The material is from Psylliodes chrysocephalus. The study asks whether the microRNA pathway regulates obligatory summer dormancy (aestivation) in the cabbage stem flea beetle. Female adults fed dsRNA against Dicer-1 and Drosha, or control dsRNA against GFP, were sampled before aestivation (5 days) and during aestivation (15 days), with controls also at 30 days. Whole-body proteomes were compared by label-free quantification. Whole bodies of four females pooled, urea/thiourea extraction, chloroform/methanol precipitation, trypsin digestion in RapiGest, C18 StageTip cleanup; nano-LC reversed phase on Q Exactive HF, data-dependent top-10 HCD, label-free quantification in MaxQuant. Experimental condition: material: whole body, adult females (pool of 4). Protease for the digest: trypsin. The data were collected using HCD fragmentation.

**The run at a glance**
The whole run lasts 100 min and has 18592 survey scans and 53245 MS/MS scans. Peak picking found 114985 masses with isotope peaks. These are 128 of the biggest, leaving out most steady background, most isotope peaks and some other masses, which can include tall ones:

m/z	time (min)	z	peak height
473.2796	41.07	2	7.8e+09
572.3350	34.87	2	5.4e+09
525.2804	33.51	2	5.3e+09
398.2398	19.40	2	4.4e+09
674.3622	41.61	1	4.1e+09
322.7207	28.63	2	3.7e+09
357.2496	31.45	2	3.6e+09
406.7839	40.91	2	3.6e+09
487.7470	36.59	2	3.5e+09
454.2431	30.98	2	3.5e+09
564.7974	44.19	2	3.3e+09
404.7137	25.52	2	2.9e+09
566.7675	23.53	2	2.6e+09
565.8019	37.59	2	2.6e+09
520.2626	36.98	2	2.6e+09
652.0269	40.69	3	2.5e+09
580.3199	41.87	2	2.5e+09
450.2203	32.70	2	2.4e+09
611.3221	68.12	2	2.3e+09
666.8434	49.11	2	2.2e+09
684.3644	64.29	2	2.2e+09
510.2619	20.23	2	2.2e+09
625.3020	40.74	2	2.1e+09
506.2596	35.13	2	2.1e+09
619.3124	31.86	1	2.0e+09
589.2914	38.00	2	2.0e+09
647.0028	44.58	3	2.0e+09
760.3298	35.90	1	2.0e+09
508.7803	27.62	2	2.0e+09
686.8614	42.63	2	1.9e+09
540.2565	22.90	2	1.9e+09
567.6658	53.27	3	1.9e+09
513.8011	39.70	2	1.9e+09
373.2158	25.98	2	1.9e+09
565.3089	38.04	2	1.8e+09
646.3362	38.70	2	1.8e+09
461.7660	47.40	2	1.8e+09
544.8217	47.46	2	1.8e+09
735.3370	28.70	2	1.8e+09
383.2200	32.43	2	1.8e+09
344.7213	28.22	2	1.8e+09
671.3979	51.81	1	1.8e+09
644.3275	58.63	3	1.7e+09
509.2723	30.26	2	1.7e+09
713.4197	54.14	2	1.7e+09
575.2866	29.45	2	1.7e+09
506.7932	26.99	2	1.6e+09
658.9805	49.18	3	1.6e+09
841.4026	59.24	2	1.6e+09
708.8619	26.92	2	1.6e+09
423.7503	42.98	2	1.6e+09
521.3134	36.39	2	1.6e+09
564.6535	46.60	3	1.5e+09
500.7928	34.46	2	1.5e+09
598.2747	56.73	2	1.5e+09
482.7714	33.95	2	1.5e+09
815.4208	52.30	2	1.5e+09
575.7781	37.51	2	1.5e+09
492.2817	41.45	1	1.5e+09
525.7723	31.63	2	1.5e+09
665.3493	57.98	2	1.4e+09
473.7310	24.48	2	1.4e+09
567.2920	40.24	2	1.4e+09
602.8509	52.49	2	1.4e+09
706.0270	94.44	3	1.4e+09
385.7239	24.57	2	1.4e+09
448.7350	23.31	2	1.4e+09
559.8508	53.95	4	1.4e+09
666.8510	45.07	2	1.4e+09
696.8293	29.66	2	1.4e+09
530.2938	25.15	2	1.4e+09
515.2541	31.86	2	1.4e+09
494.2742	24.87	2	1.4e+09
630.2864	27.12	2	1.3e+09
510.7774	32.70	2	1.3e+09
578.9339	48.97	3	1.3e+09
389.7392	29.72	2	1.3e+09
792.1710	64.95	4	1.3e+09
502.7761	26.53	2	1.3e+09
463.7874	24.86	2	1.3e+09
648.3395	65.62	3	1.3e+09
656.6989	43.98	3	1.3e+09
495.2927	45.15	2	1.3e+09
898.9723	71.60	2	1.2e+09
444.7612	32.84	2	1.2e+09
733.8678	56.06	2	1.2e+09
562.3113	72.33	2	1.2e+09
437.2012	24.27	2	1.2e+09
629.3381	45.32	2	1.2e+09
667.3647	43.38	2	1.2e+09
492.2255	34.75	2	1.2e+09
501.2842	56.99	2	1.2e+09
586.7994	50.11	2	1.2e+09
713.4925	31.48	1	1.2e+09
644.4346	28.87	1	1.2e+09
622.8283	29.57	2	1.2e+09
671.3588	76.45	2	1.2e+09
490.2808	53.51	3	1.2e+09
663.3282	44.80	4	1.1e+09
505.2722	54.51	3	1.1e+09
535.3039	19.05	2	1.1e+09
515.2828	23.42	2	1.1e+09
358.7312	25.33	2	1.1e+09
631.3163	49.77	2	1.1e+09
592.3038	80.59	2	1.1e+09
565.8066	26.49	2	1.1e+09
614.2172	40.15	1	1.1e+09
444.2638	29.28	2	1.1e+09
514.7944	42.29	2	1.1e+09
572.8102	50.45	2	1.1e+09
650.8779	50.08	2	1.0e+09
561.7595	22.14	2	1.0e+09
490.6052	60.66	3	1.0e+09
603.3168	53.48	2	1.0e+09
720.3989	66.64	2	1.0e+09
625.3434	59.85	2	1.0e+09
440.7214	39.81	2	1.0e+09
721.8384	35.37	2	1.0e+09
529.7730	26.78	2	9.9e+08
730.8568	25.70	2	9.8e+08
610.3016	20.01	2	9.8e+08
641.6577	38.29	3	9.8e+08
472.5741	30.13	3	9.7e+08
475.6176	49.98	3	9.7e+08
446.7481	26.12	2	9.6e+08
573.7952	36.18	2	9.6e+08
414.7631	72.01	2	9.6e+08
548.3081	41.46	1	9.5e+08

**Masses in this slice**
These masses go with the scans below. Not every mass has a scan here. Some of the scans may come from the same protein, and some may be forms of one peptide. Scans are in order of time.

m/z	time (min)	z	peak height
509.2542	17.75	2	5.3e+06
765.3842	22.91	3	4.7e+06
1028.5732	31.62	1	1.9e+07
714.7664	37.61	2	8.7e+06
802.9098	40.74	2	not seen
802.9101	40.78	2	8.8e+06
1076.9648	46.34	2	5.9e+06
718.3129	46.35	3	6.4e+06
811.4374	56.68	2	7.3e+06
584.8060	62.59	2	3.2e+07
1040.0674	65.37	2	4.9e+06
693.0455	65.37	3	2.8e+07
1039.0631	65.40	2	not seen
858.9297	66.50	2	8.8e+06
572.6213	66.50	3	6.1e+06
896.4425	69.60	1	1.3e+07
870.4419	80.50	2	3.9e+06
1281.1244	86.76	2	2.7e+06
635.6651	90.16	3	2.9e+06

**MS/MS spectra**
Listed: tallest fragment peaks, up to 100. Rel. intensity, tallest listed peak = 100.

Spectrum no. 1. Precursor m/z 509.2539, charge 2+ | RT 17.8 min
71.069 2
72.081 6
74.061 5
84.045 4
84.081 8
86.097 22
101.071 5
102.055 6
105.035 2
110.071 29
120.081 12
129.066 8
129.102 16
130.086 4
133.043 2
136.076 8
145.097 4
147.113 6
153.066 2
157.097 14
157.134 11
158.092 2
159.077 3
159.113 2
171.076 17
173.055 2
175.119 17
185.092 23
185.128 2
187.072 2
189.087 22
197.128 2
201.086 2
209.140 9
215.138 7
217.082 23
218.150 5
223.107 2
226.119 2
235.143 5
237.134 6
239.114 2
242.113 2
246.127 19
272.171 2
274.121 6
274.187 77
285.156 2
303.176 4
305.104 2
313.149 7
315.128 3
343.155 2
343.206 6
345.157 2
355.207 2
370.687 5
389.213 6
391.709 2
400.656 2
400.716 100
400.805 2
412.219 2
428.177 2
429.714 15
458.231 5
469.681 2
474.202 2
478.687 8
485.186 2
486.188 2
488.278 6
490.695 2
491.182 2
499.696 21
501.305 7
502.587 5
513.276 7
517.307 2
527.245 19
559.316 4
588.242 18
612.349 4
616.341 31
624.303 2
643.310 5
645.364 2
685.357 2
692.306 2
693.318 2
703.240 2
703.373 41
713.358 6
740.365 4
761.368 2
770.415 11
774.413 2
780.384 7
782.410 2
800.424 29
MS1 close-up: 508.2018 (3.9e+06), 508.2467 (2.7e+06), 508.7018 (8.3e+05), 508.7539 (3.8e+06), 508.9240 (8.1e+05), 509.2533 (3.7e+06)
Peak labels:
m/z 175.119: y1 +R
m/z 274.187: y2 +V
m/z 389.213: y3 +D
m/z 488.278: y4 +V
m/z 559.316: y5 +A
m/z 616.341: y6 +G
m/z 703.373: y7 +S
m/z 800.424: y8 +P
m/z 400.716: y8++
m/z 458.231: y9++ +D
m/z 217.082: b2 +TD
m/z 158.092: y1-NH3
m/z 685.357: y7-H2O
m/z 782.410: y8-H2O
m/z 391.709: y8-H2O++
m/z 74.061: a1
m/z 189.087: a2
m/z 101.071: GA-CO internal
m/z 129.066: GA internal
m/z 157.097: PS-CO internal
m/z 185.092: PS internal
m/z 242.113: PSG internal
m/z 313.149: PSGA internal
m/z 412.219: PSGAV internal
m/z 527.245: PSGAVD internal
m/z 72.081: immonium V
Best hit: TDPSGAVDVR picked at isotope +1, 0.99
Protein: Basement membrane-specific heparan sulfate proteoglycan core protein (PSYICH_LOCUS13547, A0A9P0D2X8)

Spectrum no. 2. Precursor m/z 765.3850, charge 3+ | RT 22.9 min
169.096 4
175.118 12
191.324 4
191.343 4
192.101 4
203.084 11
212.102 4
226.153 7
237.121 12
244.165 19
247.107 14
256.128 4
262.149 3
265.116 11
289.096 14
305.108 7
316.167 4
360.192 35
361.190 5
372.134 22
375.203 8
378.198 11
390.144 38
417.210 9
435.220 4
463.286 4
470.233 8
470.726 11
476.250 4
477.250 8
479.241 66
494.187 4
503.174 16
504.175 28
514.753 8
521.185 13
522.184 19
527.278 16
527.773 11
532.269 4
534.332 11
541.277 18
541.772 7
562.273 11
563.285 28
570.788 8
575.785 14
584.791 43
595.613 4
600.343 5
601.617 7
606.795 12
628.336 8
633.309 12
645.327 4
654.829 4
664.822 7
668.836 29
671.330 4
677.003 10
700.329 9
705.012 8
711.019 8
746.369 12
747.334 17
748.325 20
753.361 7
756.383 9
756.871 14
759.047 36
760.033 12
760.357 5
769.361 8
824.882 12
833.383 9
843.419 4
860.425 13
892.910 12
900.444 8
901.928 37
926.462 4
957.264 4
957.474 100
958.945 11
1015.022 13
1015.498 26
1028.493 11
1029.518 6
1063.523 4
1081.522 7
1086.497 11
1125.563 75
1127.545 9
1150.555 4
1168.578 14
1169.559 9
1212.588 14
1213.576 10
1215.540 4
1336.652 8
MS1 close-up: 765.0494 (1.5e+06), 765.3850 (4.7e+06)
Peak labels:
m/z 175.118: y1 +R
m/z 645.327: y5
m/z 746.369: y6 +T
m/z 860.425: y7 +N
m/z 957.474: y8 +P
m/z 479.241: y8++
m/z 1028.493: y9 +A
m/z 514.753: y9++
m/z 1125.563: y10 +P
m/z 563.285: y10++
m/z 1212.588: y11 +S
m/z 606.795: y11++
m/z 769.361: y14++ +STH
m/z 833.383: y15++ +Q
m/z 901.928: y16++ +H
m/z 1015.022: y18++ +LL
m/z 677.003: y18+++
m/z 265.116: b2 +YT
m/z 378.198: b3 +L
m/z 628.336: b5 +LH
m/z 843.419: b7 +QS
m/z 1081.522: b9 +TH
m/z 541.277: b9++
m/z 1168.578: b10 +S
m/z 584.791: b10++
m/z 633.309: b11++ +P
m/z 1336.652: b12 +A
m/z 668.836: b12++
m/z 470.233: y8-H2O++
m/z 470.726: y8-NH3++
m/z 760.357: y14-H2O++
m/z 824.882: y15-NH3++
m/z 892.910: y16-H2O++
m/z 247.107: b2-H2O
m/z 360.192: b3-H2O
m/z 926.462: b8-H2O
m/z 1063.523: b9-H2O
m/z 532.269: b9-H2O++
m/z 1150.555: b10-H2O
m/z 575.785: b10-H2O++
m/z 237.121: a2
m/z 600.343: a5
m/z 759.047: precursor-H2O+++
m/z 169.096: PA internal
m/z 212.102: PN internal
m/z 256.128: SPA internal
Best hit: YTLLHQSTHSPAPNTNENIR picked at isotope +1, 0.99
Protein: Basement membrane-specific heparan sulfate proteoglycan core protein (PSYICH_LOCUS13547, A0A9P0D2X8)

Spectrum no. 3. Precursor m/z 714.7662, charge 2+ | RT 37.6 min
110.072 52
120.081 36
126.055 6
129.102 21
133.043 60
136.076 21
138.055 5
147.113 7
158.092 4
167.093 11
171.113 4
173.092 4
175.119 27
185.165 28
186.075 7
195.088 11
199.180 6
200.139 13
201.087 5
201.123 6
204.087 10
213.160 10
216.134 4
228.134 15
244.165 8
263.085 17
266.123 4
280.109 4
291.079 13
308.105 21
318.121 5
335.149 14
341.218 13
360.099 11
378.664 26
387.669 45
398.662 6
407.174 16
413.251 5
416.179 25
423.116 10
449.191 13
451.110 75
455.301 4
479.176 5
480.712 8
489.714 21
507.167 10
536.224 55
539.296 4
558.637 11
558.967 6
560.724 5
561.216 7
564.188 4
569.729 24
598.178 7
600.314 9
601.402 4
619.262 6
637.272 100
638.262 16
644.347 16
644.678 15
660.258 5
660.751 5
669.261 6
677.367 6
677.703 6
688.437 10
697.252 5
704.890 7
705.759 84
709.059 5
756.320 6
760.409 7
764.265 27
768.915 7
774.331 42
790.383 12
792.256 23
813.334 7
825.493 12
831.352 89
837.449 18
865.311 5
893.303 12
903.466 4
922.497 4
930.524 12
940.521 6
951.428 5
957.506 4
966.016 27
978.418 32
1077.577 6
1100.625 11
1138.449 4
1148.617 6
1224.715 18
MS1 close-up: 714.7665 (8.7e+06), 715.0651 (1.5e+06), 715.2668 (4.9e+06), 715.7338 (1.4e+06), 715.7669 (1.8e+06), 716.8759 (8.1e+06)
Peak labels:
m/z 175.119: y1 +R
m/z 335.149: y2 +C[Carbamidomethyl]
m/z 449.191: y3 +N
m/z 536.224: y4 +S
m/z 637.272: y5 +T
m/z 774.331: y6 +H
m/z 387.669: y6++
m/z 831.352: y7 +G
m/z 416.179: y7++
m/z 978.418: y8 +F
m/z 489.714: y8++
m/z 1138.449: y9 +C[Carbamidomethyl]
m/z 569.729: y9++
m/z 291.079: b2 +C[Pyro-carbamidomethyl]F
m/z 451.110: b3 +C[Carbamidomethyl]
m/z 598.178: b4 +F
m/z 792.256: b6 +GH
m/z 893.303: b7 +T
m/z 158.092: y1-NH3
m/z 318.121: y2-NH3
m/z 619.262: y5-H2O
m/z 756.320: y6-H2O
m/z 378.664: y6-H2O++
m/z 813.334: y7-H2O
m/z 407.174: y7-H2O++
m/z 480.712: y8-H2O++
m/z 560.724: y9-H2O++
m/z 561.216: y9-NH3++
m/z 263.085: a2
m/z 423.116: a3
m/z 764.265: a6
m/z 865.311: a7
m/z 705.759: precursor-H2O++
m/z 167.093: GH-CO internal
m/z 195.088: GH internal
m/z 280.109: FC[Carbamidomethyl]-CO internal
m/z 308.105: FC[Carbamidomethyl] internal
m/z 110.072: immonium H
m/z 120.081: immonium F
m/z 133.043: immonium C(cam)
Best hit: C[Pyro-carbamidomethyl]FC[Carbamidomethyl]FGHTSNC[Carbamidomethyl]R, 0.75
Protein: Basement membrane-specific heparan sulfate proteoglycan core protein (PSYICH_LOCUS13547, A0A9P0D2X8), if the peptide is right

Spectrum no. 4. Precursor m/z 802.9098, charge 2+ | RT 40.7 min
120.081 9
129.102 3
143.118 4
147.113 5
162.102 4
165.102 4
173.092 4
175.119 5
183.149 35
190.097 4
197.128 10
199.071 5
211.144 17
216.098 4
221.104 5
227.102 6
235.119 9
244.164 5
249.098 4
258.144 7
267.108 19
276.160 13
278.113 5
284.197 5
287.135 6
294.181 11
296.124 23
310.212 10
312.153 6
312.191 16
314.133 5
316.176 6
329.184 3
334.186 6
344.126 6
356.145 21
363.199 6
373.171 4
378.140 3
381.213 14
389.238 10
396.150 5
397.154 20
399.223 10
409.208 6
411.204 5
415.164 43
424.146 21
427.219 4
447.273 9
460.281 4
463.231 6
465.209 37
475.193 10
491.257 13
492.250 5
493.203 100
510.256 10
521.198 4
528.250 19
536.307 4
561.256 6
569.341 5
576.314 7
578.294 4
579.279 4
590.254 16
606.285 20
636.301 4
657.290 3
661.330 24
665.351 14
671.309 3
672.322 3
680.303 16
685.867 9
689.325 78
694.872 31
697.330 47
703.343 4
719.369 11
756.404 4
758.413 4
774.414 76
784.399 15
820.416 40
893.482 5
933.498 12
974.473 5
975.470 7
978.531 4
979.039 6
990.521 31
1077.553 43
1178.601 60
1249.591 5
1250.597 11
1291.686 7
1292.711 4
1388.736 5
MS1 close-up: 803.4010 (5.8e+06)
Peak labels:
m/z 175.119: y1 +R
m/z 363.199: y3 +TS
m/z 491.257: y4 +Q
m/z 606.285: y5 +D
m/z 719.369: y6 +L
m/z 820.416: y7 +T
m/z 933.498: y8 +I
m/z 990.521: y9 +G
m/z 1077.553: y10 +S
m/z 1178.601: y11 +T
m/z 1291.686: y12 +I
m/z 1388.736: y13 +P
m/z 694.872: y13++
m/z 314.133: b3 +ESP
m/z 427.219: b4 +I
m/z 672.322: b7 +TSG
m/z 685.867: y13-H2O++
m/z 199.071: b2-H2O
m/z 296.124: b3-H2O
m/z 409.208: b4-H2O
m/z 510.256: b5-H2O
m/z 399.223: a4
m/z 258.144: SGI internal
m/z 294.181: PIT-H2O internal
m/z 312.191: PIT internal
Best hit: ESPITSGITLDQTSR, 0.99
Protein: Basement membrane-specific heparan sulfate proteoglycan core protein (PSYICH_LOCUS13547, A0A9P0D2X8)

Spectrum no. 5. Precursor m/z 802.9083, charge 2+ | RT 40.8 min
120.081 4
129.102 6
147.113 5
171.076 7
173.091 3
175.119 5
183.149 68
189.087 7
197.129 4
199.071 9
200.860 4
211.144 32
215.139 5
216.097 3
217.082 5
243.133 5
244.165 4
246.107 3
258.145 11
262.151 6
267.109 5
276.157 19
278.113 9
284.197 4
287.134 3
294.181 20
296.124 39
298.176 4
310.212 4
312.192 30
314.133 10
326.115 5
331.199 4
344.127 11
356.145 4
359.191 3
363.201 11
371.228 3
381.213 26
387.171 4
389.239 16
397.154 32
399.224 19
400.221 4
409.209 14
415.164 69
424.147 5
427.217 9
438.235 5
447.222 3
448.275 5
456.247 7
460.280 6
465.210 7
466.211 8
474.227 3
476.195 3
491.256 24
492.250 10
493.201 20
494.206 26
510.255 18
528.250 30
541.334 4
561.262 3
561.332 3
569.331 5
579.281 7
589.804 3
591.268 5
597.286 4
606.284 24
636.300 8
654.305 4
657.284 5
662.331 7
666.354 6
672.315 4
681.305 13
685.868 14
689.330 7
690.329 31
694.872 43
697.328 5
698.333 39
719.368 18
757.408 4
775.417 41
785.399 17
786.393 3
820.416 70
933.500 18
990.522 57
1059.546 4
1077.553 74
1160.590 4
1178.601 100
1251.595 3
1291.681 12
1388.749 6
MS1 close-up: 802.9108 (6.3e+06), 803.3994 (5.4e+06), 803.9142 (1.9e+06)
The same precursor as scan 4 and at about the same time. The peaks in common include scan 4's y7, y8, y9, y10, y11, y12, y13 and y13++.
Peak labels:
m/z 175.119: y1 +R
m/z 262.151: y2 +S
m/z 363.201: y3 +T
m/z 491.256: y4 +Q
m/z 606.284: y5 +D
m/z 719.368: y6 +L
m/z 820.416: y7 +T
m/z 933.500: y8 +I
m/z 990.522: y9 +G
m/z 1077.553: y10 +S
m/z 1178.601: y11 +T
m/z 589.804: y11++
m/z 1291.681: y12 +I
m/z 1388.749: y13 +P
m/z 694.872: y13++
m/z 217.082: b2 +ES
m/z 314.133: b3 +P
m/z 427.217: b4 +I
m/z 672.315: b7 +TSG
m/z 785.399: b8 +I
m/z 474.227: y4-NH3
m/z 1059.546: y10-H2O
m/z 1160.590: y11-H2O
m/z 685.868: y13-H2O++
m/z 199.071: b2-H2O
m/z 296.124: b3-H2O
m/z 409.209: b4-H2O
m/z 510.255: b5-H2O
m/z 597.286: b6-H2O
m/z 654.305: b7-H2O
m/z 189.087: a2
m/z 399.224: a4
m/z 757.408: a8
m/z 183.149: PI-CO internal
m/z 197.129: IT-H2O internal
m/z 211.144: PI internal
m/z 215.139: IT internal
m/z 246.107: TSG internal
m/z 258.145: SGI internal
m/z 294.181: PIT-H2O internal
m/z 298.176: SPI internal
m/z 312.192: PIT internal
m/z 359.191: ITSG internal
m/z 456.247: PITSG internal
m/z 569.331: PITSGI internal
Best hit: ESPITSGITLDQTSR, 0.99
Protein: Basement membrane-specific heparan sulfate proteoglycan core protein (PSYICH_LOCUS13547, A0A9P0D2X8)

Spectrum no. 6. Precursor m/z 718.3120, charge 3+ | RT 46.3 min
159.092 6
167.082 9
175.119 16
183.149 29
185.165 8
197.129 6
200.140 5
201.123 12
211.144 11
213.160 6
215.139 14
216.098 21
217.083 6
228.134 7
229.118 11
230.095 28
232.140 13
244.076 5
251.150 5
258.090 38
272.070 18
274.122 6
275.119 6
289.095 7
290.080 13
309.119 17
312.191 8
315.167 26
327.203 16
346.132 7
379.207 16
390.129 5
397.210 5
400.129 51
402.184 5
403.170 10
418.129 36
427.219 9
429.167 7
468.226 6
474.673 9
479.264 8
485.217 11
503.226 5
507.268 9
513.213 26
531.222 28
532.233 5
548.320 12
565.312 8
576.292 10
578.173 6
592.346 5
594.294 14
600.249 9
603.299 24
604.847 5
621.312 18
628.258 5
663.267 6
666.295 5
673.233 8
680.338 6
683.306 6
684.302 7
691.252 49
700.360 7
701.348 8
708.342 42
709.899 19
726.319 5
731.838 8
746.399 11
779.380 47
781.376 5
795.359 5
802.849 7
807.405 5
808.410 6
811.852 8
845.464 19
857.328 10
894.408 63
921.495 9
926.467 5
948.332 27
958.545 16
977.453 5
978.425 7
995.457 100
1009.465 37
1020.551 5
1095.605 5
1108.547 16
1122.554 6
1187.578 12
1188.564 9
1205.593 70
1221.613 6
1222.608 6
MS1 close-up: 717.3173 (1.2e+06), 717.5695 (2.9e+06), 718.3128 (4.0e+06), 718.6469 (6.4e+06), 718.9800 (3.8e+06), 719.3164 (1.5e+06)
Peak labels:
m/z 175.119: y1 +R
m/z 232.140: y2 +G
m/z 379.207: y3 +F
m/z 507.268: y4 +Q
m/z 621.312: y5 +N
m/z 708.342: y6 +S
m/z 779.380: y7 +A
m/z 894.408: y8 +D
m/z 995.457: y9 +T
m/z 1108.547: y10 +L
m/z 1205.593: y11 +P
m/z 603.299: y11++
m/z 683.306: y12++ +C[Carbamidomethyl]
m/z 731.838: y13++ +P
m/z 811.852: y14++ +C[Carbamidomethyl]
m/z 290.080: b2 +EC[Carbamidomethyl]
m/z 531.222: b4 +QI
m/z 691.252: b5 +C[Carbamidomethyl]
m/z 948.332: b7 +PC[Carbamidomethyl]
m/z 977.453: y9-H2O
m/z 978.425: y9-NH3
m/z 1187.578: y11-H2O
m/z 1188.564: y11-NH3
m/z 594.294: y11-H2O++
m/z 802.849: y14-H2O++
m/z 272.070: b2-H2O
m/z 400.129: b3-H2O
m/z 513.213: b4-H2O
m/z 503.226: a4
m/z 183.149: PL-CO internal
m/z 197.129: LT-H2O internal
m/z 211.144: PL internal
m/z 215.139: LT internal
m/z 217.083: TD internal
m/z 230.095: C[Carbamidomethyl]P-CO internal
m/z 258.090: C[Carbamidomethyl]P internal
m/z 274.122: IC[Carbamidomethyl] internal
m/z 289.095: C[Carbamidomethyl]Q internal
m/z 312.191: PLT internal
m/z 402.184: C[Carbamidomethyl]QI internal
m/z 427.219: PLTD internal
m/z 468.226: PC[Carbamidomethyl]PL internal
m/z 684.302: PC[Carbamidomethyl]PLTD internal
Best hit: EC[Carbamidomethyl]QIC[Carbamidomethyl]PC[Carbamidomethyl]PLTDASNQFGR, 0.99
Protein: Basement membrane-specific heparan sulfate proteoglycan core protein (PSYICH_LOCUS13547, A0A9P0D2X8)

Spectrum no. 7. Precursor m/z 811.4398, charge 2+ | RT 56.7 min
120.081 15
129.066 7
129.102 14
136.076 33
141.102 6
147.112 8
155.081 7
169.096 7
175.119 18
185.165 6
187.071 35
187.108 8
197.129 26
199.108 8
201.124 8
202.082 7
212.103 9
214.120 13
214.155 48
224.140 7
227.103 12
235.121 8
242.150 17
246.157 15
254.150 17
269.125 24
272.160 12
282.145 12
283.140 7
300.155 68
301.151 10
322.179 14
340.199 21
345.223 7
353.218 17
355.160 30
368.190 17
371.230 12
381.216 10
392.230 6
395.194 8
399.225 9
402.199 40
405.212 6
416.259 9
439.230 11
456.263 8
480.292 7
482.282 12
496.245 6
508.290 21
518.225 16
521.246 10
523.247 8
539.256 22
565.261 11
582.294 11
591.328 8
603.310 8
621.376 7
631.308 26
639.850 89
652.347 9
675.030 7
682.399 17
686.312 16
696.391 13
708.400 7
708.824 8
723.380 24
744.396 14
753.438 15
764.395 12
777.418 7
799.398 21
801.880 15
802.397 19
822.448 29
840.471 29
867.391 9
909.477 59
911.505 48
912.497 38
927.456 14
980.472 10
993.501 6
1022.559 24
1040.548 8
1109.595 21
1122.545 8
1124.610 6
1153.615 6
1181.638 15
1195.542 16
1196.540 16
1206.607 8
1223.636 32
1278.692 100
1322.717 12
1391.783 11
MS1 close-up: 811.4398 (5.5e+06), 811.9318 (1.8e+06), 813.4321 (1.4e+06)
Peak labels:
m/z 402.199: y4
m/z 539.256: y5 +H
m/z 652.347: y6 +L
m/z 723.380: y7 +A
m/z 822.448: y8 +V
m/z 909.477: y9 +S
m/z 1022.559: y10 +I
m/z 1109.595: y11 +S
m/z 1223.636: y12 +N
m/z 1322.717: y13 +V
m/z 187.071: b2 +EG
m/z 300.155: b3 +I
m/z 399.225: b4 +V
m/z 521.246: y5-H2O
m/z 1206.607: y12-NH3
m/z 603.310: y12-H2O++
m/z 282.145: b3-H2O
m/z 381.216: b4-H2O
m/z 496.245: b5-NH3
m/z 582.294: b6-H2O
m/z 272.160: a3
m/z 371.230: a4
m/z 283.140: VNS-H2O internal
m/z 301.151: VNS internal
Best hit: EGIVNSISVALHPTAN, 0.90
Protein: Basement membrane-specific heparan sulfate proteoglycan core protein (PSYICH_LOCUS13547, A0A9P0D2X8)

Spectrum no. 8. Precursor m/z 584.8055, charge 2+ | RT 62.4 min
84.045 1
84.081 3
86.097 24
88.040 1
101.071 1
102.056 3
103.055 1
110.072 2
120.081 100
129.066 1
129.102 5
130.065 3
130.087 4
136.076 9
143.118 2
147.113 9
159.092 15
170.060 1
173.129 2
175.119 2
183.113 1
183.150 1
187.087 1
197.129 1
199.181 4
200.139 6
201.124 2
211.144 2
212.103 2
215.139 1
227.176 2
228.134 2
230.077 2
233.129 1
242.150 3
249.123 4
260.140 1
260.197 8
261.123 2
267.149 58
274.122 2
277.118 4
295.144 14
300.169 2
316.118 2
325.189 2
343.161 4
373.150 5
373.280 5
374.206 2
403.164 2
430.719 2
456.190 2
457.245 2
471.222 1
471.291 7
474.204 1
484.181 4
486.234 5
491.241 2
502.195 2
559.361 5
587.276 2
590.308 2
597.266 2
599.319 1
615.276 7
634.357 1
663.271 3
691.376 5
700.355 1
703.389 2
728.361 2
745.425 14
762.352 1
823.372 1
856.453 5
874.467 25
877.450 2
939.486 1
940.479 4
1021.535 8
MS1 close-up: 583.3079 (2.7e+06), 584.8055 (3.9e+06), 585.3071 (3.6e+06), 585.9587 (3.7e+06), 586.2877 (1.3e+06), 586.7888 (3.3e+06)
Peak labels:
m/z 147.113: y1 +K
m/z 260.197: y2 +I
m/z 373.280: y3 +L
m/z 559.361: y4 +W
m/z 745.425: y6 +GE
m/z 874.467: y7 +E
m/z 1021.535: y8 +F
m/z 295.144: b2 +FF
m/z 129.102: y1-H2O
m/z 130.087: y1-NH3
m/z 856.453: y7-H2O
m/z 267.149: a2
m/z 199.181: LI-CO internal
m/z 227.176: LI internal
m/z 249.123: FE-CO internal
m/z 277.118: FE internal
m/z 300.169: WL internal
m/z 373.150: GEW internal
m/z 486.234: GEWL internal
m/z 502.195: EGEW internal
m/z 84.045: immonium E-H2O
m/z 84.081: immonium K-NH3
m/z 86.097: immonium L/I
m/z 102.056: immonium E
m/z 120.081: immonium F
m/z 159.092: immonium W
Best hit: FFEGEWLIK, 0.99
Protein: Basement membrane-specific heparan sulfate proteoglycan core protein (PSYICH_LOCUS13547, A0A9P0D2X8)

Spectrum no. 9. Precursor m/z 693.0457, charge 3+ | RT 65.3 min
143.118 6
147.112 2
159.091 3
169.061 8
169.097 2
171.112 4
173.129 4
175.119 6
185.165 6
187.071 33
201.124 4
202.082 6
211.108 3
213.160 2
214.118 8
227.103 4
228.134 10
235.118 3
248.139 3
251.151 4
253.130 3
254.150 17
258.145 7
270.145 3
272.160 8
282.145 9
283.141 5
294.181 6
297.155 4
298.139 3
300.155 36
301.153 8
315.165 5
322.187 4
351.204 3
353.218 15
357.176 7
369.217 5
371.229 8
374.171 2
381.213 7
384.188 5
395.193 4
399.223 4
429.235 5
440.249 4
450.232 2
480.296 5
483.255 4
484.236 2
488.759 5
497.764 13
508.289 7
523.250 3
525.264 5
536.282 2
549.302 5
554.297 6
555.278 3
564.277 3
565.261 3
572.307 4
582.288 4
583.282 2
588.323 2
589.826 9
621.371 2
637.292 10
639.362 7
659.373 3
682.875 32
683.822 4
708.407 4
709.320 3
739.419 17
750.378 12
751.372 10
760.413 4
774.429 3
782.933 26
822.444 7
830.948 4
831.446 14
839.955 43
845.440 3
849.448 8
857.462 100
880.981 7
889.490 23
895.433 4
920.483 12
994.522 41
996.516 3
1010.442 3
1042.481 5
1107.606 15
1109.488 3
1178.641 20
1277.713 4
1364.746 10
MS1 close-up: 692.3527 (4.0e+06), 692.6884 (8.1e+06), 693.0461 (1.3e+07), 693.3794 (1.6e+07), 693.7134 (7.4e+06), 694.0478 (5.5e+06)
Relative to scan 7, the neutral mass is about 455.25 Da heavier. The peaks in common include scan 7's b2, b3 and b4. Moved by the same mass: scan 7's y4 to 857.462 (y7 here), y5 to 994.522 (y8 here), y6 to 1107.606 (y9 here), y7 to 1178.641 (y10 here), y8 to 1277.713 (y11 here).
Peak labels:
m/z 175.119: y1 +R
m/z 588.323: y4 +NWL
m/z 760.413: y6 +TA
m/z 857.462: y7 +P
m/z 429.235: y7++
m/z 994.522: y8 +H
m/z 497.764: y8++
m/z 1107.606: y9 +L
m/z 1178.641: y10 +A
m/z 589.826: y10++
m/z 1277.713: y11 +V
m/z 639.362: y11++
m/z 1364.746: y12 +S
m/z 682.875: y12++
m/z 739.419: y13++ +I
m/z 782.933: y14++ +S
m/z 839.955: y15++ +N
m/z 889.490: y16++ +V
m/z 187.071: b2 +EG
m/z 300.155: b3 +I
m/z 399.223: b4 +V
m/z 488.759: y8-H2O++
m/z 830.948: y15-H2O++
m/z 831.446: y15-NH3++
m/z 880.981: y16-NH3++
m/z 169.061: b2-H2O
m/z 282.145: b3-H2O
m/z 381.213: b4-H2O
m/z 582.288: b6-H2O
m/z 272.160: a3
m/z 371.229: a4
m/z 143.118: GI-CO internal
m/z 171.112: GI internal
m/z 173.129: SI-CO internal
m/z 185.165: IV-CO internal
m/z 201.124: SI internal
m/z 202.082: NS internal
m/z 213.160: IV internal
m/z 214.118: VN internal
m/z 235.118: HP internal
m/z 251.151: LH internal
m/z 258.145: SVA internal
m/z 270.145: PTA internal
m/z 283.141: VNS-H2O internal
m/z 297.155: NSI-H2O internal
m/z 301.153: VNS internal
m/z 315.165: NSI internal
m/z 322.187: ALH internal
m/z 384.188: PTAN internal
m/z 159.091: immonium W
Best hit: EGIVNSISVALHPTANWLR, 0.99
Protein: Basement membrane-specific heparan sulfate proteoglycan core protein (PSYICH_LOCUS13547, A0A9P0D2X8)
Apparently also in the isolation window: VQEPAPEFSGIAVINNDFK, 3+, precursor 692.36. Ions: y1 147.112, b2 228.134, y2 294.181, b3 357.176, y4 523.250, b5 525.264, y5 637.292, y6 750.378, y7 849.448, y8 920.483, b10 1042.481

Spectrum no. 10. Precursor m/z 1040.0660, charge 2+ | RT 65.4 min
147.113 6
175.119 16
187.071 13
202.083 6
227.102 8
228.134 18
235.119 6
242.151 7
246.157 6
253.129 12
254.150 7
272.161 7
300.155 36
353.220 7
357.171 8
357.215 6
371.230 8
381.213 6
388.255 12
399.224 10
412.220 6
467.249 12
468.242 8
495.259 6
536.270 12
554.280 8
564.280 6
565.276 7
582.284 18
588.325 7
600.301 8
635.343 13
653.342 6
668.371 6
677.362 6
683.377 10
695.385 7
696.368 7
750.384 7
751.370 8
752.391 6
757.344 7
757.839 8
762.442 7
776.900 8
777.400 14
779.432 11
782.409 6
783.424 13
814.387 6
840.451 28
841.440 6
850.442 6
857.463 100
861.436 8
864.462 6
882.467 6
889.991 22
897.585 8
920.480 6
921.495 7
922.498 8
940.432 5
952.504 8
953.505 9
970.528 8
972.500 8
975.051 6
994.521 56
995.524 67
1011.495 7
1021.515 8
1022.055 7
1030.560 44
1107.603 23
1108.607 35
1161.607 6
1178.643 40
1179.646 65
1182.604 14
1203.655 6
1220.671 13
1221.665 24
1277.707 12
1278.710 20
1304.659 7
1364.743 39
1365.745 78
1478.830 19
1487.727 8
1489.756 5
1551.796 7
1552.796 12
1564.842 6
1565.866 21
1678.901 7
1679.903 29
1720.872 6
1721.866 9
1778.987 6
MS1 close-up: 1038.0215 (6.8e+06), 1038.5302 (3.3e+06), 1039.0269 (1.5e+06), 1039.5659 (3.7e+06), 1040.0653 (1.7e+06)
Peak labels:
m/z 175.119: y1 +R
m/z 588.325: y4 +NWL
m/z 857.463: y7 +PTA
m/z 994.521: y8 +H
m/z 1107.603: y9 +L
m/z 1178.643: y10 +A
m/z 1277.707: y11 +V
m/z 1364.743: y12 +S
m/z 1678.901: y15 +NSI
m/z 187.071: b2 +EG
m/z 300.155: b3 +I
m/z 399.224: b4 +V
m/z 600.301: b6 +NS
m/z 970.528: b10
m/z 1220.671: b12 +LH
m/z 1161.607: y10-NH3
m/z 381.213: b4-H2O
m/z 495.259: b5-H2O
m/z 582.284: b6-H2O
m/z 782.409: b8-H2O
m/z 952.504: b10-H2O
m/z 272.161: a3
m/z 371.230: a4
m/z 953.505: b10-H2O M+1
m/z 995.524: y8 M+1
m/z 1108.607: y9 M+1
m/z 1179.646: y10 M+1
m/z 1221.665: b12 M+1
m/z 1278.710: y11 M+1
m/z 1365.745: y12 M+1
m/z 1679.903: y15 M+1
Best hit: EGIVNSISVALHPTANWLR picked at isotope +2, 0.99
Protein: Basement membrane-specific heparan sulfate proteoglycan core protein (PSYICH_LOCUS13547, A0A9P0D2X8)

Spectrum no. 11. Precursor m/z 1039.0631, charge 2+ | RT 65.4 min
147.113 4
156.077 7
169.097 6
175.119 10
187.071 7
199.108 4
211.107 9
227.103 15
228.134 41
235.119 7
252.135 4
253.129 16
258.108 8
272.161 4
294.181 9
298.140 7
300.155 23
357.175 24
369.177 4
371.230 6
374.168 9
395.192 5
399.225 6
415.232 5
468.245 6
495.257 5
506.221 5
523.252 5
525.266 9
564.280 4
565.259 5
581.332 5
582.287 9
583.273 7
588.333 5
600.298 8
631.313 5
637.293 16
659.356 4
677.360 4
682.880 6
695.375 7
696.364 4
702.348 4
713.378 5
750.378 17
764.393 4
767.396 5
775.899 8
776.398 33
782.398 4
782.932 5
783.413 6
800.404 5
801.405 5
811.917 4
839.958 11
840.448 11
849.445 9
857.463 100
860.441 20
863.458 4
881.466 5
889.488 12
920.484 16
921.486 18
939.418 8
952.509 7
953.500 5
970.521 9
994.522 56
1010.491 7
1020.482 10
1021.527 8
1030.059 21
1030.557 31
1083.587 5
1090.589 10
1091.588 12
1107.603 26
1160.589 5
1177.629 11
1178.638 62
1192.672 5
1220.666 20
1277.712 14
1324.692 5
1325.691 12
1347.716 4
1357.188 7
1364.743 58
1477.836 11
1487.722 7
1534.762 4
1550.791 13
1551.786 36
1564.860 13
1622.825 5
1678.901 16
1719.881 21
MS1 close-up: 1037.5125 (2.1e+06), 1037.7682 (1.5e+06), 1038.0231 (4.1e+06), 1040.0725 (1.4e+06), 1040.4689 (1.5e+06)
Same neutral mass as scan 9, at another charge and at about the same time. The peaks in common include scan 9's y9, y10, y11, y12, y12++, y14++, y15++ and y16++.
Peak labels:
m/z 175.119: y1 +R
m/z 588.333: y4 +NWL
m/z 659.356: y5 +A
m/z 857.463: y7 +PT
m/z 994.522: y8 +H
m/z 1107.603: y9 +L
m/z 1178.638: y10 +A
m/z 1277.712: y11 +V
m/z 1364.743: y12 +S
m/z 682.880: y12++
m/z 1477.836: y13 +I
m/z 1564.860: y14 +S
m/z 782.932: y14++
m/z 1678.901: y15 +N
m/z 839.958: y15++
m/z 889.488: y16++ +V
m/z 187.071: b2 +EG
m/z 300.155: b3 +I
m/z 399.225: b4 +V
m/z 600.298: b6 +NS
m/z 713.378: b7 +I
m/z 800.404: b8 +S
m/z 970.521: b10 +VA
m/z 1083.587: b11 +L
m/z 1220.666: b12 +H
m/z 840.448: y7-NH3
m/z 1090.589: y9-NH3
m/z 1347.716: y12-NH3
m/z 495.257: b5-H2O
m/z 582.287: b6-H2O
m/z 583.273: b6-NH3
m/z 695.375: b7-H2O
m/z 696.364: b7-NH3
m/z 782.398: b8-H2O
m/z 881.466: b9-H2O
m/z 952.509: b10-H2O
m/z 953.500: b10-NH3
m/z 272.161: a3
m/z 371.230: a4
m/z 1192.672: a12
m/z 1030.059: precursor-H2O++
m/z 1030.557: precursor-NH3++
m/z 199.108: PT internal
m/z 235.119: HP internal
m/z 1091.588: y9-NH3 M+1
Best hit: EGIVNSISVALHPTANWLR, 0.99
Protein: Basement membrane-specific heparan sulfate proteoglycan core protein (PSYICH_LOCUS13547, A0A9P0D2X8)

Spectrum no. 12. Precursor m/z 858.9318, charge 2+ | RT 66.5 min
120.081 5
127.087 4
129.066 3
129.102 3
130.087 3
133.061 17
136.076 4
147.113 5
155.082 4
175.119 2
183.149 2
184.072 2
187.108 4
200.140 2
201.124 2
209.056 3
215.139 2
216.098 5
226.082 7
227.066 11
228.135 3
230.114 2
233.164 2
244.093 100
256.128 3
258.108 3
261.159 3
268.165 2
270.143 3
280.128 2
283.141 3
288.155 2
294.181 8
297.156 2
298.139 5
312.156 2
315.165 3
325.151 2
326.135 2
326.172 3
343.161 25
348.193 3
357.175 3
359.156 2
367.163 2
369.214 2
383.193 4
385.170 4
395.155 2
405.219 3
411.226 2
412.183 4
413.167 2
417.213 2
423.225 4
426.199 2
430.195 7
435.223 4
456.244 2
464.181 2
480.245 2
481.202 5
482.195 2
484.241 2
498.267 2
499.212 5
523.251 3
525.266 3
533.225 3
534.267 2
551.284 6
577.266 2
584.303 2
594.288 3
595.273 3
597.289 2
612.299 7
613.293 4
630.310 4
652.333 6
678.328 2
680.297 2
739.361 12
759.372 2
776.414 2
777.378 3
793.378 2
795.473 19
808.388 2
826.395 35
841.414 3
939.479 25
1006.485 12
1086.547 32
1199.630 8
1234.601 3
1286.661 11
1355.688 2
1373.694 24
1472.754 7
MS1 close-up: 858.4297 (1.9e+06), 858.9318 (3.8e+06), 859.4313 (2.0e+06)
Peak labels:
m/z 147.113: y1 +K
m/z 294.181: y2 +F
m/z 423.225: y3 +E
m/z 551.284: y4 +Q
m/z 652.333: y5 +T
m/z 739.361: y6 +S
m/z 826.395: y7 +S
m/z 939.479: y8 +I
m/z 1086.547: y9 +F
m/z 1199.630: y10 +L
m/z 1286.661: y11 +S
m/z 1373.694: y12 +S
m/z 1472.754: y13 +V
m/z 244.093: b2 +DQ
m/z 343.161: b3 +V
m/z 430.195: b4 +S
m/z 630.310: b6 +SL
m/z 777.378: b7 +F
m/z 129.102: y1-H2O
m/z 130.087: y1-NH3
m/z 808.388: y7-H2O
m/z 1355.688: y12-H2O
m/z 226.082: b2-H2O
m/z 227.066: b2-NH3
m/z 325.151: b3-H2O
m/z 326.135: b3-NH3
m/z 412.183: b4-H2O
m/z 413.167: b4-NH3
m/z 499.212: b5-H2O
m/z 612.299: b6-H2O
m/z 759.372: b7-H2O
m/z 216.098: a2
m/z 315.165: a3
m/z 187.108: VS internal
m/z 200.140: QV-CO internal
m/z 201.124: SL internal
m/z 228.135: QV internal
m/z 230.114: TQ internal
m/z 233.164: LF-CO internal
m/z 258.108: QE internal
m/z 261.159: LF internal
m/z 270.143: SSL-H2O internal
m/z 288.155: SSL internal
m/z 348.193: SLF internal
m/z 359.156: TQE internal
m/z 435.223: SSLF internal
m/z 120.081: immonium F
Best hit: DQVSSLFISSTQEFK picked at isotope +1, 0.99
Protein: Basement membrane-specific heparan sulfate proteoglycan core protein (PSYICH_LOCUS13547, A0A9P0D2X8)

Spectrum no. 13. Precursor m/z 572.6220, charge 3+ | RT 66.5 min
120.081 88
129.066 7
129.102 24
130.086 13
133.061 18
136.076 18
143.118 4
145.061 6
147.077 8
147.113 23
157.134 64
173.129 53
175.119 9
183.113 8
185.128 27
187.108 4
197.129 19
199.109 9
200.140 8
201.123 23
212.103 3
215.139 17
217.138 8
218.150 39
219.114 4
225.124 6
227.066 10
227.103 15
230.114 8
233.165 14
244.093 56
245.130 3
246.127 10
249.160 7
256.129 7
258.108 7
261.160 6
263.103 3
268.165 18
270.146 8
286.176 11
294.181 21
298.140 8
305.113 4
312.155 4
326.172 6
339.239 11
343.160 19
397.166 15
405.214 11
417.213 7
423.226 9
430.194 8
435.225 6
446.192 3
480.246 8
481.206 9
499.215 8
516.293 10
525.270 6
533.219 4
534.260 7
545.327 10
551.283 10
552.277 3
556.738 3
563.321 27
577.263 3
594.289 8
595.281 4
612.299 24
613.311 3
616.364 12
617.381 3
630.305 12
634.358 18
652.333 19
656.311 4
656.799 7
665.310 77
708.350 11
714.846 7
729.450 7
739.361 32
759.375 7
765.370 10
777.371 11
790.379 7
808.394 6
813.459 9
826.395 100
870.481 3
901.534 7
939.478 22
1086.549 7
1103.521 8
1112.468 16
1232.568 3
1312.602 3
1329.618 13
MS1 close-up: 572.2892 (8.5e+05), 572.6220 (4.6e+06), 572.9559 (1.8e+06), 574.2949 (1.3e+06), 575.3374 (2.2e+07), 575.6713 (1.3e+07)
Peak labels:
m/z 147.113: y1 +K
m/z 294.181: y2 +F
m/z 423.226: y3 +E
m/z 551.283: y4 +Q
m/z 652.333: y5 +T
m/z 739.361: y6 +S
m/z 826.395: y7 +S
m/z 939.478: y8 +I
m/z 1086.549: y9 +F
m/z 244.093: b2 +DQ
m/z 343.160: b3 +V
m/z 430.194: b4 +S
m/z 630.305: b6 +SL
m/z 777.371: b7 +F
m/z 129.102: y1-H2O
m/z 130.086: y1-NH3
m/z 405.214: y3-H2O
m/z 534.260: y4-NH3
m/z 808.394: y7-H2O
m/z 227.066: b2-NH3
m/z 499.215: b5-H2O
m/z 612.299: b6-H2O
m/z 759.375: b7-H2O
m/z 435.225: SSLF internal
m/z 120.081: immonium F
Best hit: DQVSSLFISSTQEFK, 0.99
Protein: Basement membrane-specific heparan sulfate proteoglycan core protein (PSYICH_LOCUS13547, A0A9P0D2X8)

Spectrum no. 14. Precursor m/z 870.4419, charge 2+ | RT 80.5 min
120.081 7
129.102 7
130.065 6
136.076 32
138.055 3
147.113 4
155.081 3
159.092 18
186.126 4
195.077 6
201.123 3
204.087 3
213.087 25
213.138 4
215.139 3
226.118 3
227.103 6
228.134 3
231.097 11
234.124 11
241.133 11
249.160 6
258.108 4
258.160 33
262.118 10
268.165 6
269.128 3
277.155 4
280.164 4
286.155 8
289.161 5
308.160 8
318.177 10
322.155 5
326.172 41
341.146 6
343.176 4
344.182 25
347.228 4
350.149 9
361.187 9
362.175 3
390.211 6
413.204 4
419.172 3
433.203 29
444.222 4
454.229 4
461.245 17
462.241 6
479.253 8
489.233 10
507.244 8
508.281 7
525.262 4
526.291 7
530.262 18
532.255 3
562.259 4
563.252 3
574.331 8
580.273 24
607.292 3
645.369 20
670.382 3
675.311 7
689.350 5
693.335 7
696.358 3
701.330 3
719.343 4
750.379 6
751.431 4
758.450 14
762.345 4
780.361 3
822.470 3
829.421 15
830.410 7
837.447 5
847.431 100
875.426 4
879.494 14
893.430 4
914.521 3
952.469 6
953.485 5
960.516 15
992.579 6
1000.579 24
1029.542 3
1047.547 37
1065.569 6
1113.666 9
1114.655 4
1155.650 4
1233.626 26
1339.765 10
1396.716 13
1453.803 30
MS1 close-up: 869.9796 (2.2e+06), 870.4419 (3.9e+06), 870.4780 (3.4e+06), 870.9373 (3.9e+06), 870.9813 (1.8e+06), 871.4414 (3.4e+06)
Peak labels:
m/z 147.113: y1 +K
m/z 318.177: y3 +GN
m/z 433.203: y4 +N[Deamidated]
m/z 580.273: y5 +F
m/z 750.379: y7 +GI
m/z 847.431: y8 +P
m/z 960.516: y9 +L
m/z 1047.547: y10 +S
m/z 1233.626: y11 +W
m/z 231.097: b2 +ET
m/z 344.182: b3 +L
m/z 507.244: b4 +Y
m/z 780.361: b6 +WS
m/z 129.102: y1-H2O
m/z 830.410: y8-NH3
m/z 1029.542: y10-H2O
m/z 213.087: b2-H2O
m/z 326.172: b3-H2O
m/z 489.233: b4-H2O
m/z 675.311: b5-H2O
m/z 762.345: b6-H2O
m/z 875.426: b7-H2O
m/z 479.253: a4
m/z 155.081: PG internal
m/z 201.123: SL internal
m/z 215.139: TL internal
m/z 249.160: LY-CO internal
m/z 268.165: LPG internal
m/z 277.155: LY internal
m/z 322.155: YW-CO internal
m/z 350.149: YW internal
m/z 530.262: PGIFN[Deamidated] internal
m/z 120.081: immonium F
m/z 136.076: immonium Y
m/z 159.092: immonium W
Best hit: ETLYWSLPGIFN[Deamidated]GNK, 0.90
Protein: Basement membrane-specific heparan sulfate proteoglycan core protein (PSYICH_LOCUS13547, A0A9P0D2X8)

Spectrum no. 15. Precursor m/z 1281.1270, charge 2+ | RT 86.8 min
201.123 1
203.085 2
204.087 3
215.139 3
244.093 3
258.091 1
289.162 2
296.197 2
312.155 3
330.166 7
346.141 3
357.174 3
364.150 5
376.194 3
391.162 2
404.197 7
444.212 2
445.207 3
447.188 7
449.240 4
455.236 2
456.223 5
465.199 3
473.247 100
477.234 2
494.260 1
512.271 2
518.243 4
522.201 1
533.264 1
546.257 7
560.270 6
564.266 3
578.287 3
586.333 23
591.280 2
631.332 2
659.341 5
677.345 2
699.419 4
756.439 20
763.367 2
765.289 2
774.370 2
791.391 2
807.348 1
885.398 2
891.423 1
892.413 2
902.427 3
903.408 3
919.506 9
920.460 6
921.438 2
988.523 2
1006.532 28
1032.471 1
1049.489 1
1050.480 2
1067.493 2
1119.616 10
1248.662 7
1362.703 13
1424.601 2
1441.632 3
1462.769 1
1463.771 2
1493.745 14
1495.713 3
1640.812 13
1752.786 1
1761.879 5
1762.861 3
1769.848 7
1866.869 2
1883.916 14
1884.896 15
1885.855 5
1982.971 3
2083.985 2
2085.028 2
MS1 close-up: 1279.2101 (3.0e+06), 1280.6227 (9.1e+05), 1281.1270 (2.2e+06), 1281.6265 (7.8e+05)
Peak labels:
m/z 289.162: y2 +NR
m/z 376.194: y3 +S
m/z 473.247: y4 +P
m/z 586.333: y5 +L
m/z 699.419: y6 +L
m/z 756.439: y7 +G
m/z 919.506: y8 +Y
m/z 1006.532: y9 +S
m/z 1119.616: y10 +I
m/z 1248.662: y11 +E
m/z 1362.703: y12 +N
m/z 1493.745: y13 +M
m/z 1640.812: y14 +F
m/z 1769.848: y15 +E
m/z 1883.916: y16 +N
m/z 1982.971: y17 +V
m/z 2083.985: y18 +T
m/z 215.139: b2 +IT
m/z 330.166: b3 +D
m/z 477.234: b4 +F
m/z 578.287: b5 +T
m/z 677.345: b6 +V
m/z 791.391: b7 +N
m/z 1067.493: b9 +EF
m/z 1441.632: b12 +MNE
m/z 455.236: y4-H2O
m/z 456.223: y4-NH3
m/z 988.523: y9-H2O
m/z 1866.869: y16-NH3
m/z 312.155: b3-H2O
m/z 560.270: b5-H2O
m/z 659.341: b6-H2O
m/z 774.370: b7-NH3
m/z 902.427: b8-H2O
m/z 903.408: b8-NH3
m/z 1049.489: b9-H2O
m/z 1050.480: b9-NH3
m/z 1424.601: b12-NH3
m/z 449.240: a4
m/z 201.123: TV internal
m/z 244.093: NE internal
m/z 346.141: TDF-H2O internal
m/z 357.174: NEI internal
m/z 364.150: TDF internal
m/z 391.162: NEF internal
m/z 444.212: TVNE internal
m/z 465.199: TDFT internal
m/z 522.201: NEFM internal
Best hit: ITDFTVNEFMNEISYGLLPSNR picked at isotope +1, 0.99
Protein: Basement membrane-specific heparan sulfate proteoglycan core protein (PSYICH_LOCUS13547, A0A9P0D2X8)

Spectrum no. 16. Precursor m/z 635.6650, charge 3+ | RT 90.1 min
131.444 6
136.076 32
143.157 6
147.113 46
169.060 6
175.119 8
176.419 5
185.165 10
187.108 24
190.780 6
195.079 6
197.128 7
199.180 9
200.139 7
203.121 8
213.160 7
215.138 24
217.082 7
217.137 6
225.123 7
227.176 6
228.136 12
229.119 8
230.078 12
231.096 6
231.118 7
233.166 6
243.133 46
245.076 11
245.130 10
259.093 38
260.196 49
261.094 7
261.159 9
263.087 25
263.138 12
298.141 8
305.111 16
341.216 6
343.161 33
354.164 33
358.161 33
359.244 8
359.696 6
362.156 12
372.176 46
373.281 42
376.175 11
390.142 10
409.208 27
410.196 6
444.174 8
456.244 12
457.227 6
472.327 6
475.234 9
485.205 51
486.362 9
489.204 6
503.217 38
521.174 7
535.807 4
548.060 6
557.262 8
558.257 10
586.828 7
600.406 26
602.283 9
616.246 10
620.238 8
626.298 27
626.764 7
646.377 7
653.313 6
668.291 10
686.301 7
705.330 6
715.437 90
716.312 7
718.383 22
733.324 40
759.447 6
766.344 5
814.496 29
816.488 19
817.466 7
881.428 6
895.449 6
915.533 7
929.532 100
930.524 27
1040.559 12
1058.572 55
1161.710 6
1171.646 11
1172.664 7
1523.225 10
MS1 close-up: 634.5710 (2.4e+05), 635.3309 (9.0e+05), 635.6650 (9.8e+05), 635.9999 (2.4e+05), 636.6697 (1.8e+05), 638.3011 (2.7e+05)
Peak labels:
m/z 147.113: y1 +K
m/z 260.196: y2 +L
m/z 373.281: y3 +L
m/z 486.362: y4 +I
m/z 600.406: y5 +N
m/z 715.437: y6 +D
m/z 814.496: y7 +V
m/z 929.532: y8 +D
m/z 1058.572: y9 +E
m/z 1171.646: y10 +L
m/z 259.093: b2 +EE
m/z 372.176: b3 +I
m/z 503.217: b4 +M
m/z 733.324: b6 +MV
m/z 1040.559: y9-H2O
m/z 354.164: b3-H2O
m/z 485.205: b4-H2O
m/z 616.246: b5-H2O
m/z 231.096: a2
m/z 705.330: a6
m/z 185.165: VL-CO internal
m/z 199.180: IL-CO internal
m/z 200.139: NI-CO internal
m/z 203.121: MV-CO internal
m/z 213.160: VL internal
m/z 215.138: EI-CO internal
m/z 217.082: ED-CO internal
m/z 217.137: IM-CO internal
m/z 225.123: EI-H2O internal
m/z 227.176: IL internal
m/z 228.136: NI internal
m/z 230.078: DN internal
m/z 231.118: MV internal
m/z 243.133: EI internal
m/z 245.076: ED internal
m/z 245.130: IM internal
m/z 263.087: MM internal
m/z 341.216: NIL internal
m/z 343.161: DNI internal
m/z 358.161: LED internal
m/z 362.156: MMV internal
m/z 376.175: IMM internal
m/z 444.174: DVDN internal
m/z 456.244: DNIL internal
m/z 457.227: VLED internal
Best hit: EEIMMVLEDVDNILLK picked at isotope +1, 0.99
Protein: Basement membrane-specific heparan sulfate proteoglycan core protein (PSYICH_LOCUS13547, A0A9P0D2X8)

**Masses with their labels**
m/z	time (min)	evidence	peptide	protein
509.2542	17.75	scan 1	TDPSGAVDVR picked at isotope +1	Basement membrane-specific heparan sulfate proteoglycan core protein (A0A9P0D2X8)
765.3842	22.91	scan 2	YTLLHQSTHSPAPNTNENIR picked at isotope +1	Basement membrane-specific heparan sulfate proteoglycan core protein (A0A9P0D2X8)
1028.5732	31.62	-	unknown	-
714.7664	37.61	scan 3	C[Pyro-carbamidomethyl]FC[Carbamidomethyl]FGHTSNC[Carbamidomethyl]R (uncertain)	Basement membrane-specific heparan sulfate proteoglycan core protein (A0A9P0D2X8), if the peptide is right
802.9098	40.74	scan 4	ESPITSGITLDQTSR	Basement membrane-specific heparan sulfate proteoglycan core protein (A0A9P0D2X8)
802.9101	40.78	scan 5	ESPITSGITLDQTSR	Basement membrane-specific heparan sulfate proteoglycan core protein (A0A9P0D2X8)
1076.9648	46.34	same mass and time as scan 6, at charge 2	EC[Carbamidomethyl]QIC[Carbamidomethyl]PC[Carbamidomethyl]PLTDASNQFGR	Basement membrane-specific heparan sulfate proteoglycan core protein (A0A9P0D2X8)
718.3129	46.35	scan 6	EC[Carbamidomethyl]QIC[Carbamidomethyl]PC[Carbamidomethyl]PLTDASNQFGR	Basement membrane-specific heparan sulfate proteoglycan core protein (A0A9P0D2X8)
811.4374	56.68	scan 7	EGIVNSISVALHPTAN	Basement membrane-specific heparan sulfate proteoglycan core protein (A0A9P0D2X8)
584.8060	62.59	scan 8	FFEGEWLIK	Basement membrane-specific heparan sulfate proteoglycan core protein (A0A9P0D2X8)
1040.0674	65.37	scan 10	EGIVNSISVALHPTANWLR picked at isotope +2	Basement membrane-specific heparan sulfate proteoglycan core protein (A0A9P0D2X8)
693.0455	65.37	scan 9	EGIVNSISVALHPTANWLR	Basement membrane-specific heparan sulfate proteoglycan core protein (A0A9P0D2X8)
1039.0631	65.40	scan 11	EGIVNSISVALHPTANWLR	Basement membrane-specific heparan sulfate proteoglycan core protein (A0A9P0D2X8)
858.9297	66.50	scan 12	DQVSSLFISSTQEFK picked at isotope +1	Basement membrane-specific heparan sulfate proteoglycan core protein (A0A9P0D2X8)
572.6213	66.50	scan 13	DQVSSLFISSTQEFK	Basement membrane-specific heparan sulfate proteoglycan core protein (A0A9P0D2X8)
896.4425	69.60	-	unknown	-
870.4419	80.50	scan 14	ETLYWSLPGIFN[Deamidated]GNK	Basement membrane-specific heparan sulfate proteoglycan core protein (A0A9P0D2X8)
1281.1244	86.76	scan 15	ITDFTVNEFMNEISYGLLPSNR picked at isotope +1	Basement membrane-specific heparan sulfate proteoglycan core protein (A0A9P0D2X8)
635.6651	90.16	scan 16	EEIMMVLEDVDNILLK picked at isotope +1	Basement membrane-specific heparan sulfate proteoglycan core protein (A0A9P0D2X8)

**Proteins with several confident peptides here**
- Scans 1, 2, 4, 5, 6, 7, 8, 9, 10, 11, 12, 13, 14, 15 and 16: 11 peptides of Basement membrane-specific heparan sulfate proteoglycan core protein (PSYICH_LOCUS13547, A0A9P0D2X8). These scans cover residues 1475-1484, 1566-1585, 1588-1596, 1608-1623, 1706-1723, 1840-1854, 1862-1876, 2207-2243 and 2290-2308 of its 4245 residues. Scan 3 may belong here too.